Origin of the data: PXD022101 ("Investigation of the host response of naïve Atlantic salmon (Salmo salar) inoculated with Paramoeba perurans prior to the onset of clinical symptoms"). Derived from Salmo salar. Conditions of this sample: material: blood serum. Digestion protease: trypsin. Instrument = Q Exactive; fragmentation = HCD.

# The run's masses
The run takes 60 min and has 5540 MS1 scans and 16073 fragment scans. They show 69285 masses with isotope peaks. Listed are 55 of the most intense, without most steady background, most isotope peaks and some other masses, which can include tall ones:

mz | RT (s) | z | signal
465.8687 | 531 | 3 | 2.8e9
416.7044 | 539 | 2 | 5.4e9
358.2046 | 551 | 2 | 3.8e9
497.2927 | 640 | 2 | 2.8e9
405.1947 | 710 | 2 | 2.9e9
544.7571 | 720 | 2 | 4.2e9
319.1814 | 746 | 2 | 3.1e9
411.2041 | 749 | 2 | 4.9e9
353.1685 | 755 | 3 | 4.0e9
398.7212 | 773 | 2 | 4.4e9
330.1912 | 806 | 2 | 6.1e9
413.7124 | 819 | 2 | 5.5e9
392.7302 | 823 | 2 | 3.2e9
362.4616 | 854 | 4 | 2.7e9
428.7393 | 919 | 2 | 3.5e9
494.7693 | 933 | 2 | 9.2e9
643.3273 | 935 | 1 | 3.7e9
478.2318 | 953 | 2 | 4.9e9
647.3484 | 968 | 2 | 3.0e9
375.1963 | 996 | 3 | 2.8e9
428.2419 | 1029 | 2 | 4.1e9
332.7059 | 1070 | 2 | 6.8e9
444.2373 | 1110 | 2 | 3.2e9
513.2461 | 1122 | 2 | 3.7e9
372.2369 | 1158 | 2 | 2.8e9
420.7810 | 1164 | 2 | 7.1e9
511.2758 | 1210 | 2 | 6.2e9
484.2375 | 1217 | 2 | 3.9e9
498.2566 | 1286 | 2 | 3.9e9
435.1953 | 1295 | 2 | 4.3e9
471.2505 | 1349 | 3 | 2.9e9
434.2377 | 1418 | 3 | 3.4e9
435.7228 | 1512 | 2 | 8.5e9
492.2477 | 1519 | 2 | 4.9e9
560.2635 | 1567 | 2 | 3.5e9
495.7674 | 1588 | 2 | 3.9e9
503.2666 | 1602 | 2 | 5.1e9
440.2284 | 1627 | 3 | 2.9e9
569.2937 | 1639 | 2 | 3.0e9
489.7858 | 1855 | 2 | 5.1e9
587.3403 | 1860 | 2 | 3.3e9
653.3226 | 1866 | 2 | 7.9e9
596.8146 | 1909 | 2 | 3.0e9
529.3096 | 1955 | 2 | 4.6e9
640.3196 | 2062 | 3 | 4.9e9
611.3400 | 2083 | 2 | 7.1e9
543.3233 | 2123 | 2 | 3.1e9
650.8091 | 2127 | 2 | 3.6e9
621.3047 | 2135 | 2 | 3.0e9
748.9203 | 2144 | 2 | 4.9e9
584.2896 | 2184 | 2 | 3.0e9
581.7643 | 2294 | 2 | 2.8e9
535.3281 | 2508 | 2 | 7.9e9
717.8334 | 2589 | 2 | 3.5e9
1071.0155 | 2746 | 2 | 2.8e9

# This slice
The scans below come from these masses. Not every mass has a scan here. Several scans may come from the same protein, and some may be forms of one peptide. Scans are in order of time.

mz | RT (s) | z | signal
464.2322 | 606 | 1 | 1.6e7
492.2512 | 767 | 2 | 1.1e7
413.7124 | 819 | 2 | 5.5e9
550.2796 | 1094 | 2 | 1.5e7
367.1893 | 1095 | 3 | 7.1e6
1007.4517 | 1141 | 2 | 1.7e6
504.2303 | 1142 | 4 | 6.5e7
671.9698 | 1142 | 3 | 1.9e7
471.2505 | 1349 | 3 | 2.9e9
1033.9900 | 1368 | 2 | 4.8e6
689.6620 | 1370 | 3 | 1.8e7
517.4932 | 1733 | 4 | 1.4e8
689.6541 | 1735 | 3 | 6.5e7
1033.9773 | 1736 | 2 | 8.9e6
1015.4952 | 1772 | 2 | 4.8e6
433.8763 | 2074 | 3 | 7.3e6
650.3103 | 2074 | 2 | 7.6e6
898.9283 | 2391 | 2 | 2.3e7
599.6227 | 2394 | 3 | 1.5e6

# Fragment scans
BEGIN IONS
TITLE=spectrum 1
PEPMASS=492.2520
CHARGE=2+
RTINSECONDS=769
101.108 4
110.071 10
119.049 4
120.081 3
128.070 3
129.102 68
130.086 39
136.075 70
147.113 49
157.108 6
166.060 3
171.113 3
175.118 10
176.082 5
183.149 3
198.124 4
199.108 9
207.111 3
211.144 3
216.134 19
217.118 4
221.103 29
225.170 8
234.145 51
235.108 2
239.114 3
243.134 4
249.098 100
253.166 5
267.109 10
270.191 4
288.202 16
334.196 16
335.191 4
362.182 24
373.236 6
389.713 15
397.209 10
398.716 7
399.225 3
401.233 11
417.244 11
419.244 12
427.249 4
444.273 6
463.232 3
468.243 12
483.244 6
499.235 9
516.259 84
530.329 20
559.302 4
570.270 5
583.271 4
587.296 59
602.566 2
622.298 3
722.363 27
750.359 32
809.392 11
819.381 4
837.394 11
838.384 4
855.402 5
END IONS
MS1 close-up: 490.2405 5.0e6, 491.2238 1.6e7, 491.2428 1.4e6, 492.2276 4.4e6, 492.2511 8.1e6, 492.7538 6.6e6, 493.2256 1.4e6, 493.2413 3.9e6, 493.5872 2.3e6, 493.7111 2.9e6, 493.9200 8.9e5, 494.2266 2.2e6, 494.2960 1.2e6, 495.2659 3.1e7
Top hit: RLMN[+0.9840]AYSK
Estimated confidence: secure
Other possibilities: none in contention
Fragment matches: {"101.108": "immonium K", "129.102": "y1-H2O", "130.086": "y1-NH3", "136.075": "immonium Y", "147.113": "y1", "207.111": "int. AY-CO", "216.134": "y2-H2O", "217.118": "y2-NH3", "234.145": "y2", "235.108": "int. AY", "253.166": "b2-NH3", "270.191": "b2", "373.236": "a3", "397.209": "y3", "401.233": "b3", "468.243": "y4", "483.244": "p-H2O²⁺", "499.235": "b4-NH3", "516.259": "b4", "559.302": "a5", "570.270": "b5-NH3", "583.271": "y5", "587.296": "b5", "722.363": "a6", "750.359": "b6", "809.392": "y7-H2O", "819.381": "b7-H2O", "837.394": "b7"}

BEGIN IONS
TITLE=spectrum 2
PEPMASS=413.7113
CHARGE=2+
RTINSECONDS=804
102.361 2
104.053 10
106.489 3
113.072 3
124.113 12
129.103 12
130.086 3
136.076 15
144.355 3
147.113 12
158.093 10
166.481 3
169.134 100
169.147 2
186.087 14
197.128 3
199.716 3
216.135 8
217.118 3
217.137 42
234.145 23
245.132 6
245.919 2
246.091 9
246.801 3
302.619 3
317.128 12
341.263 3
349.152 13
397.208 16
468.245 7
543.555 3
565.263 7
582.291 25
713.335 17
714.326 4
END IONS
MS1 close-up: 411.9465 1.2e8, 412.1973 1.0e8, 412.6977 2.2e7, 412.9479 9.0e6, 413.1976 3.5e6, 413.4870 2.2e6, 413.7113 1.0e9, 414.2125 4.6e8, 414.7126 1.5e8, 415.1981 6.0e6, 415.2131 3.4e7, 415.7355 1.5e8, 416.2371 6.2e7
Compared with scan 1, this peptide measures about 157.08 Da lighter. Recurring here: that scan's y1, y2, y3 and y4.
Top hit: LMNAYSK
Estimated confidence: secure
Other possibilities: none in contention
Fragment matches: {"104.053": "immonium M", "129.103": "y1-H2O", "130.086": "y1-NH3", "136.076": "immonium Y", "147.113": "y1", "158.093": "int. NA-CO", "186.087": "int. NA", "216.135": "y2-H2O", "217.118": "y2-NH3", "217.137": "a2", "234.145": "y2", "245.132": "b2", "246.091": "int. MN", "317.128": "int. MNA", "349.152": "int. NAY", "397.208": "y3", "468.245": "y4", "565.263": "y5-NH3", "582.291": "y5", "713.335": "y6"}

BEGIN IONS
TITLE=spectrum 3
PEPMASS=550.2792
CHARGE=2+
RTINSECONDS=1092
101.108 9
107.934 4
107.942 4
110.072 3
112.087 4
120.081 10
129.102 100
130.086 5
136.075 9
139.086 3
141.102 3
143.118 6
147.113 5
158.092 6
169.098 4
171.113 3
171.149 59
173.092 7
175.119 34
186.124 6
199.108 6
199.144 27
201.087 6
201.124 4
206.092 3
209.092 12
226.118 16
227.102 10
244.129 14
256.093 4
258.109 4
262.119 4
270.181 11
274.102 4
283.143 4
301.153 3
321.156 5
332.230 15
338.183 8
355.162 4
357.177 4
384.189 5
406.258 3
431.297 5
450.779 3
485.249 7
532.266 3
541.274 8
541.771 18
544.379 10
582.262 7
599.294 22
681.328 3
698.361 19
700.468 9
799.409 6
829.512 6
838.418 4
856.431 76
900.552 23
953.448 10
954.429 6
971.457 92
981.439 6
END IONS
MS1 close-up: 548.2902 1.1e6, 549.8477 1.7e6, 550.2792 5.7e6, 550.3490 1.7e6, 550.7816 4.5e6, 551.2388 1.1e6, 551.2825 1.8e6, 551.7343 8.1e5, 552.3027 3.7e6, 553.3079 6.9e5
Top hit: KDGTVNFYR
Estimated confidence: secure
Other possibilities: none in contention
Fragment matches: {"101.108": "a1", "112.087": "immonium R-NH3", "120.081": "immonium F", "136.075": "immonium Y", "158.092": "y1-NH3", "175.119": "y1", "201.124": "int. TV", "226.118": "b2-H2O", "227.102": "b2-NH3", "244.129": "b2", "256.093": "int. DGT-H2O", "262.119": "int. NF", "274.102": "int. DGT", "283.143": "b3-H2O", "301.153": "b3", "321.156": "y2-NH3", "338.183": "y2", "384.189": "b4-H2O", "485.249": "y3", "541.274": "p-H2O²⁺", "541.771": "p-NH3²⁺", "582.262": "y4-NH3", "599.294": "y4", "698.361": "y5", "799.409": "y6", "838.418": "y7-H2O", "856.431": "y7", "953.448": "y8-H2O", "954.429": "y8-NH3", "971.457": "y8"}

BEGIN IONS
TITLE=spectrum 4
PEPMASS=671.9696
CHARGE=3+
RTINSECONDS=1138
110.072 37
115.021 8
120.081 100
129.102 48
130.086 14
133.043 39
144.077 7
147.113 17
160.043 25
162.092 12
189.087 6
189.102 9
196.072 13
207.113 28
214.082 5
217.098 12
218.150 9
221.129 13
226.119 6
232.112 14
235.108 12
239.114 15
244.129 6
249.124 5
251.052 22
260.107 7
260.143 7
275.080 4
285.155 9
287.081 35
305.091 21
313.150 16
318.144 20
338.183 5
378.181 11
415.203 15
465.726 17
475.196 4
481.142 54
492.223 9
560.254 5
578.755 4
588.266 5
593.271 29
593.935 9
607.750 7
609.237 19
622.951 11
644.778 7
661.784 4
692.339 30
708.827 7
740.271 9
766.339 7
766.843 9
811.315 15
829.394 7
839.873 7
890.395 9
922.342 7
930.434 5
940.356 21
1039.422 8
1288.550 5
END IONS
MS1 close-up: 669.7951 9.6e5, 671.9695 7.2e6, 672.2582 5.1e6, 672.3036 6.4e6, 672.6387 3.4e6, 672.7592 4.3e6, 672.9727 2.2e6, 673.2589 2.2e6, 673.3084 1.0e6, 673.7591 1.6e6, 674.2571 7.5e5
Top hit: FSTFDKDQDTHVTNC[+57.0215]AK
Estimated confidence: secure
Other possibilities: none in contention
Fragment matches: {"110.072": "immonium H", "120.081": "immonium F", "129.102": "y1-H2O", "130.086": "y1-NH3", "133.043": "immonium C(cam)", "147.113": "y1", "189.087": "int. ST", "207.113": "a2", "217.098": "b2-H2O", "218.150": "y2", "221.129": "int. TF-CO", "235.108": "b2", "239.114": "int. TH", "244.129": "int. DK", "249.124": "int. TF", "275.080": "int. NC[+57.0215]", "318.144": "b3-H2O", "338.183": "int. THV", "378.181": "y3", "415.203": "y7²⁺", "465.726": "y8²⁺", "475.196": "y4-NH3", "492.223": "y4", "560.254": "y14³⁺", "578.755": "y10-NH3²⁺", "593.271": "y5", "593.935": "y15³⁺", "644.778": "y11²⁺", "661.784": "b11²⁺", "692.339": "y6", "708.827": "y12²⁺", "766.339": "y13²⁺", "766.843": "y13²⁺ isotope", "829.394": "y7", "839.873": "y14²⁺", "890.395": "y15²⁺", "930.434": "y8", "1288.550": "y11"}

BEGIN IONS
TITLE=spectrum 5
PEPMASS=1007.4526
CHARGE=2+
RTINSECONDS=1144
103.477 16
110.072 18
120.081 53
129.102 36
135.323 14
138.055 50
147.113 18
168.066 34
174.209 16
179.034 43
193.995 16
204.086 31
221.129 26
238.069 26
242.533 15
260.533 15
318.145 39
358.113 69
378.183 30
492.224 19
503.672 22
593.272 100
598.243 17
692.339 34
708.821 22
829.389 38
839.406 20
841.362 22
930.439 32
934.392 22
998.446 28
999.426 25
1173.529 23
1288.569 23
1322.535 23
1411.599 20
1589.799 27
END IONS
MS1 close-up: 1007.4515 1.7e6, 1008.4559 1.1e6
Same neutral mass as scan 4, in a different charge state and at about the same time. Shared peaks include scan 4's y3, y4, y5, y6, y7, y8, y11 and y12²⁺.
Top hit: FSTFDKDQDTHVTNC[+57.0215]AK
Estimated confidence: secure
Other possibilities: none in contention
Fragment matches: {"110.072": "immonium H", "120.081": "immonium F", "129.102": "y1-H2O", "147.113": "y1", "318.145": "b3-H2O", "378.183": "y3", "492.224": "y4", "593.272": "y5", "598.243": "b5", "692.339": "y6", "708.821": "y12²⁺", "829.389": "y7", "841.362": "b7", "930.439": "y8", "934.392": "b16²⁺", "998.446": "p-H2O²⁺", "1173.529": "y10", "1288.569": "y11"}

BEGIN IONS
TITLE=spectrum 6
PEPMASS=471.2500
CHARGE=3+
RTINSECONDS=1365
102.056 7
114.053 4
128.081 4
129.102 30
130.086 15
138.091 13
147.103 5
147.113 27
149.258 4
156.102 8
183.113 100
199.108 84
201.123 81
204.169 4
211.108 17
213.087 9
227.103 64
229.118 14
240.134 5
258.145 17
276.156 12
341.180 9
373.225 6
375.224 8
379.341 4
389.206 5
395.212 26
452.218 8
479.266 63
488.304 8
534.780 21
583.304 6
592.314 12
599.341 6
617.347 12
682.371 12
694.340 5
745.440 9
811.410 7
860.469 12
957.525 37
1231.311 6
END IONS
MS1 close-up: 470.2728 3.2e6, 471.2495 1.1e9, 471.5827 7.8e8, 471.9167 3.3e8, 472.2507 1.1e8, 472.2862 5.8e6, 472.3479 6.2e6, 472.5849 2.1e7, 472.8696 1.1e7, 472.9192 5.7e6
Top hit: EVPEPDKELVEK
Estimated confidence: secure
Other possibilities: none in contention
Fragment matches: {"102.056": "a1", "129.102": "y1-H2O", "130.086": "y1-NH3", "147.113": "y1", "199.108": "int. PE-CO", "201.123": "a2", "211.108": "b2-H2O", "213.087": "int. PD", "227.103": "int. PE", "229.118": "b2", "258.145": "y2-H2O", "276.156": "y2", "341.180": "int. PDK", "373.225": "y6²⁺", "375.224": "y3", "395.212": "y10³⁺", "479.266": "y8²⁺", "488.304": "y4", "534.780": "y9-H2O²⁺", "583.304": "y10-H2O²⁺", "592.314": "y10²⁺", "599.341": "y5-H2O", "617.347": "y5", "745.440": "y6", "860.469": "y7", "957.525": "y8"}

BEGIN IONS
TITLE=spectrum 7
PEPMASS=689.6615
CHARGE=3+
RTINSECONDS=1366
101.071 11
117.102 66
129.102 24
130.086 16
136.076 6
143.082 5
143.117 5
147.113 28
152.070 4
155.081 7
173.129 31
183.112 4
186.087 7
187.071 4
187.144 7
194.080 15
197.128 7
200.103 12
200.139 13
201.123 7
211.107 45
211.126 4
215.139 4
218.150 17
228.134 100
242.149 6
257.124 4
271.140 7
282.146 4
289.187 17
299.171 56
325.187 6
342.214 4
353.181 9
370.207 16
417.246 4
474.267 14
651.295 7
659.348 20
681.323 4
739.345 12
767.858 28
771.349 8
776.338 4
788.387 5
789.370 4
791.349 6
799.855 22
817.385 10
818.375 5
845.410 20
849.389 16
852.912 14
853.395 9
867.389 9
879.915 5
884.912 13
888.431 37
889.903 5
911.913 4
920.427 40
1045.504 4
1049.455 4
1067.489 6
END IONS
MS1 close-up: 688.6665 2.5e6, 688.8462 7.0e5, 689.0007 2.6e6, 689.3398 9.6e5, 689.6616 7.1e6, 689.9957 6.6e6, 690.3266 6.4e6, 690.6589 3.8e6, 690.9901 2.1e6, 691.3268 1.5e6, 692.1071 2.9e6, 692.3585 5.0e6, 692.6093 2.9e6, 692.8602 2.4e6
Top hit: VQAAVGPM[+15.9949]TESLGEGQGQAAK with a sodium ion in place of a proton (+21.982 Da) (unlocalised)
Estimated confidence: probable
Other possibilities: VQAAVGP[+15.9949]MTESLGEGQGQAAK with a sodium ion in place of a proton (+21.982 Da); the site is not settled, outside chance
The doubt is over which residue is modified.
Fragment matches (first sequence): {"101.071": "immonium Q", "129.102": "y1-H2O", "130.086": "y1-NH3", "143.082": "int. AA", "147.113": "y1", "155.081": "int. GP", "186.087": "int. GQ", "200.103": "int. QA", "200.139": "a2", "201.123": "y2-NH3", "211.107": "b2-NH3", "218.150": "y2", "228.134": "b2", "242.149": "int. AAV", "257.124": "int. GQA", "271.140": "int. QAA", "282.146": "b3-NH3", "289.187": "y3", "299.171": "b3", "325.187": "int. AVGP", "342.214": "a4", "353.181": "b4-NH3", "370.207": "b4", "417.246": "y4", "474.267": "y5", "659.348": "y7", "739.345": "y15-CH4SO²⁺", "767.858": "y16-CH4SO²⁺", "771.349": "y15²⁺", "791.349": "y16-NH3²⁺", "799.855": "y16²⁺", "849.389": "y17²⁺", "852.912": "y18-CH4SO²⁺", "867.389": "y9", "884.912": "y18²⁺", "888.431": "y19-CH4SO²⁺", "911.913": "y19-NH3²⁺", "920.427": "y19²⁺"}

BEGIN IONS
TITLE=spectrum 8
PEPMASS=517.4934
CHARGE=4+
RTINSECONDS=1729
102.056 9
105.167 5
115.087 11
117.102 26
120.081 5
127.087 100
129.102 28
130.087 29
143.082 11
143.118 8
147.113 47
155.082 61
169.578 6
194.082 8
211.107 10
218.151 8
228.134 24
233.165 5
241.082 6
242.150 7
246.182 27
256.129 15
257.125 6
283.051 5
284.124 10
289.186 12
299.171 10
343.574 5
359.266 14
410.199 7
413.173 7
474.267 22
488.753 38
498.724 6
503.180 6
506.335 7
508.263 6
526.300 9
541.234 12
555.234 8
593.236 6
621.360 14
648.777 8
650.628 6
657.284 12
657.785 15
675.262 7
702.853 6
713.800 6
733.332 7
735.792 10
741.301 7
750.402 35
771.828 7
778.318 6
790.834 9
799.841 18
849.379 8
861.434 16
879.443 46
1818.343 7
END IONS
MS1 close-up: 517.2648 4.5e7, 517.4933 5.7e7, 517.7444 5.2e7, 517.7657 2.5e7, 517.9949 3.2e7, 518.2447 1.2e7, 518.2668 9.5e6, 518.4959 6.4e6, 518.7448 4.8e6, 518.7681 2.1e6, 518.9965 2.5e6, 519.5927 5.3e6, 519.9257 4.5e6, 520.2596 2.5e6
Same neutral mass as scan 7, at another charge, but 6 min later. A modification may sit on another residue here, which would move the fragments between the two sites. Shared peaks include scan 7's b2, b3, y1, y2, y3, y5, y16²⁺ and y17²⁺.
Top hit: VQAAVGPMTESLGEGQGQAAK, carrying a calcium ion in place of two protons (+37.947 Da) at an undetermined site
Estimated confidence: probable
Other possibilities: none in contention
Fragment matches: {"102.056": "immonium E", "129.102": "y1-H2O", "130.087": "y1-NH3", "147.113": "y1", "211.107": "b2-NH3", "218.151": "y2", "228.134": "b2", "242.150": "int. AAV", "257.125": "int. GQA", "289.186": "y3", "299.171": "b3", "474.267": "y5", "498.724": "y10²⁺", "526.300": "b6", "648.777": "y13-NH3²⁺", "657.284": "y13²⁺", "657.785": "y13²⁺ isotope", "713.800": "y14-H2O²⁺", "790.834": "y16-H2O²⁺", "799.841": "y16²⁺", "849.379": "y17²⁺"}

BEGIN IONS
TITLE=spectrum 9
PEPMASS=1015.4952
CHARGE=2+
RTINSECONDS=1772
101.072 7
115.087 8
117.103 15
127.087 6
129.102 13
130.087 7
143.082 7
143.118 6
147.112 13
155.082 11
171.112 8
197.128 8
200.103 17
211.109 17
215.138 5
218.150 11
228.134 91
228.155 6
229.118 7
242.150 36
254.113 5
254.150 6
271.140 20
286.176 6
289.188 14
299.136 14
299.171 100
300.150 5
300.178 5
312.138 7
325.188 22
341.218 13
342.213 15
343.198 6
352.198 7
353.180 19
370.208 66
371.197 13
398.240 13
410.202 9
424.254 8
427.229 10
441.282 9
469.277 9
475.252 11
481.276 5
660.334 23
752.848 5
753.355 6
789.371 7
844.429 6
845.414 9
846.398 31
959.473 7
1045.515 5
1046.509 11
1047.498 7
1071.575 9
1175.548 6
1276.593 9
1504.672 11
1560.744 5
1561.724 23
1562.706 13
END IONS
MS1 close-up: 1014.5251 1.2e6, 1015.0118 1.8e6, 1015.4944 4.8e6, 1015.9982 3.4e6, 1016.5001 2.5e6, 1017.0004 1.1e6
Relative to scan 8, the neutral mass is about 36.97 Da lighter. Recurring here: scan 8's b2, b3, y1, y2 and y3.
Top hit: VQAAVGPMTESLGEGQGQ[+0.9840]AAK
Estimated confidence: probable
Other possibilities: none in contention
Fragment matches: {"101.072": "immonium Q", "115.087": "int. AA-CO", "127.087": "int. GP-CO", "129.102": "y1-H2O", "130.087": "y1-NH3", "143.082": "int. AA", "143.118": "int. AV-CO", "147.112": "y1", "155.082": "int. GP", "171.112": "int. AV", "200.103": "int. QA", "211.109": "b2-NH3", "218.150": "y2", "228.134": "b2", "242.150": "int. AAV", "254.150": "int. VGP", "271.140": "int. QAA", "289.188": "y3", "299.171": "b3", "325.188": "int. AVGP", "342.213": "a4", "352.198": "b4-H2O", "353.180": "b4-NH3", "370.208": "b4", "441.282": "a5", "469.277": "b5", "475.252": "y5", "660.334": "y7", "752.848": "y15²⁺", "753.355": "y15²⁺ isotope", "789.371": "y8", "846.398": "y9", "959.473": "y10", "1046.509": "y11", "1175.548": "y12", "1276.593": "y13", "1504.672": "y15", "1561.724": "y16"}

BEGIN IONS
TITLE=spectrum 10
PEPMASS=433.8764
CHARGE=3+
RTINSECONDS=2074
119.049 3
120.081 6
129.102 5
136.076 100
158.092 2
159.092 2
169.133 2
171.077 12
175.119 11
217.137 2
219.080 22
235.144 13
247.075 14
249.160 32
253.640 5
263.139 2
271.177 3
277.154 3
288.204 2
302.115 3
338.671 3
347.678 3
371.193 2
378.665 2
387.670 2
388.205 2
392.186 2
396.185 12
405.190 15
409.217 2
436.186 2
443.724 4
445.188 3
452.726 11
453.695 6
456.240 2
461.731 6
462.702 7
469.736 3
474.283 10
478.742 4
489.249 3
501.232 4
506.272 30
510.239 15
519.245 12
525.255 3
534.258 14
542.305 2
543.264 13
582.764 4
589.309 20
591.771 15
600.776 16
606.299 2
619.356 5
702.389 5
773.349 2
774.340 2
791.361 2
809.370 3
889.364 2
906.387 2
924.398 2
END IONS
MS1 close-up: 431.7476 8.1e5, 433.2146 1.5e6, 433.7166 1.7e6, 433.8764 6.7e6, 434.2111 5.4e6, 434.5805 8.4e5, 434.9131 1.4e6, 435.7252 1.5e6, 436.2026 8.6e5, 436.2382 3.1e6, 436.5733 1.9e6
Top hit: VYLDKVLPAED plus a calcium ion in place of two protons (+37.947 Da), site not determined
Estimated confidence: probable
Other possibilities: none in contention
Fragment matches: {"136.076": "immonium Y", "235.144": "a2", "249.160": "int. YL-CO", "263.139": "b2", "277.154": "int. YL", "396.185": "y7-H2O²⁺", "405.190": "y7²⁺", "453.695": "y8-H2O²⁺", "462.702": "y8²⁺", "510.239": "y9-H2O²⁺", "519.245": "y9²⁺", "591.771": "y10-H2O²⁺", "600.776": "y10²⁺", "791.361": "y7-H2O", "809.370": "y7", "906.387": "y8-H2O", "924.398": "y8"}

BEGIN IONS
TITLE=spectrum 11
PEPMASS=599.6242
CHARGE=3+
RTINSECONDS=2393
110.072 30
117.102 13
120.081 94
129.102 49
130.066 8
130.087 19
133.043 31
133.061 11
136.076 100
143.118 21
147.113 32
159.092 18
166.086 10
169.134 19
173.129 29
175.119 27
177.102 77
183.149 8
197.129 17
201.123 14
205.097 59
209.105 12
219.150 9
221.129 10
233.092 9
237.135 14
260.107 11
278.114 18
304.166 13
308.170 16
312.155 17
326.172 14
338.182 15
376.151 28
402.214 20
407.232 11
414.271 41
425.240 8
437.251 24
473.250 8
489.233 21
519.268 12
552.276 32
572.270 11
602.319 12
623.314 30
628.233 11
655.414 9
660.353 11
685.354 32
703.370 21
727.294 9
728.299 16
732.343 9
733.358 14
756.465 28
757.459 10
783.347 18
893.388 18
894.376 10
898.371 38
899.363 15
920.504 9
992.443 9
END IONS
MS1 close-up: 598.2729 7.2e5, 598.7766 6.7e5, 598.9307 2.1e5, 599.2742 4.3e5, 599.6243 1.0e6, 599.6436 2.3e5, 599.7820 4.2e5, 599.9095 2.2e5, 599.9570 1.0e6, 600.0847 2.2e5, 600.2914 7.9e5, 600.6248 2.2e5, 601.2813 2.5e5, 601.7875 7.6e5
Top hit: LPYDITPVDC[+57.0215]ADVYR
Estimated confidence: secure
Other possibilities: none in contention
Fragment matches: {"133.043": "immonium C(cam)", "136.076": "immonium Y", "175.119": "y1", "183.149": "a2", "312.155": "int. PVD", "338.182": "y2", "376.151": "int. PYD", "437.251": "y3", "489.233": "b4", "552.276": "y4", "602.319": "b5", "623.314": "y5", "685.354": "b6-H2O", "703.370": "b6", "783.347": "y6", "898.371": "y7"}

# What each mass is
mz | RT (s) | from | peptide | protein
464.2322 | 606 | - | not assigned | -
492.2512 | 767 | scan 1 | RLMN[+0.9840]AYSK | Apolipoprotein A-II (A0A1S3RYP1)
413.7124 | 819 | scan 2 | LMNAYSK | Apolipoprotein A-II (A0A1S3RYP1)
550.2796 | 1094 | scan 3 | KDGTVNFYR | MFAP4
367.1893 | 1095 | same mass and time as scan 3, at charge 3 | KDGTVNFYR | MFAP4
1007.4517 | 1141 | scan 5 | FSTFDKDQDTHVTNC[+57.0215]AK | MFAP4
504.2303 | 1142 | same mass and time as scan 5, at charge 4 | FSTFDKDQDTHVTNC[+57.0215]AK | MFAP4
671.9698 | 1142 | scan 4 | FSTFDKDQDTHVTNC[+57.0215]AK | MFAP4
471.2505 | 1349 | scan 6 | EVPEPDKELVEK | Apolipoprotein A-II (A0A1S3RYP1)
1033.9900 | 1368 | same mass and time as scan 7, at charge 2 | VQAAVGPM[+15.9949]TESLGEGQGQAAK with a sodium ion in place of a proton (+21.982 Da) (unlocalised) (site uncertain) | Apolipoprotein A-II (A0A1S3RYP1) (or a close relative)
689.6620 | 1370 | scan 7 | VQAAVGPM[+15.9949]TESLGEGQGQAAK with a sodium ion in place of a proton (+21.982 Da); the site is not settled (site uncertain) | Apolipoprotein A-II (A0A1S3RYP1) (or a close relative)
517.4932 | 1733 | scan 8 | VQAAVGPMTESLGEGQGQAAK with a calcium ion in place of two protons (+37.947 Da); the site is not settled | Apolipoprotein A-II (A0A1S3RYP1) (or a close relative)
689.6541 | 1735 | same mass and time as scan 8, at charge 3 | VQAAVGPMTESLGEGQGQAAK plus a calcium ion in place of two protons (+37.947 Da), site not determined | Apolipoprotein A-II (A0A1S3RYP1) (or a close relative)
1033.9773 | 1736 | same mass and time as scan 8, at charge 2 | VQAAVGPMTESLGEGQGQAAK, carrying a calcium ion in place of two protons (+37.947 Da) at an undetermined site | Apolipoprotein A-II (A0A1S3RYP1) (or a close relative)
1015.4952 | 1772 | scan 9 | VQAAVGPMTESLGEGQGQ[+0.9840]AAK | Apolipoprotein A-II (A0A1S3RYP1) (or a close relative)
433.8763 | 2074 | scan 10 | VYLDKVLPAED + a calcium ion in place of two protons (+37.947 Da) (site open) | a variant or close relative of Apolipoprotein A-II (A0A1S3RYP1)
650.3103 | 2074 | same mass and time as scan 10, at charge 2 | VYLDKVLPAED and a calcium ion in place of two protons (+37.947 Da), position not fixed by the fragments | a variant or close relative of Apolipoprotein A-II (A0A1S3RYP1)
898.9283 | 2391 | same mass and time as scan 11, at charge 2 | LPYDITPVDC[+57.0215]ADVYR | MFAP4
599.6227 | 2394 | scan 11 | LPYDITPVDC[+57.0215]ADVYR | MFAP4

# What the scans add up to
- Scans 1, 2, 6, 7, 8, 9 and 10: 5 peptides of Apolipoprotein A-II (LOC106605687, A0A1S3RYP1) or of its close relatives.
- Scans 3, 4, 5 and 11: 3 peptides of Microfibril-associated glycoprotein 4 (MFAP4, B5XCK0). These scans cover residues 18-32, 76-84 and 170-186 of its 240 residues.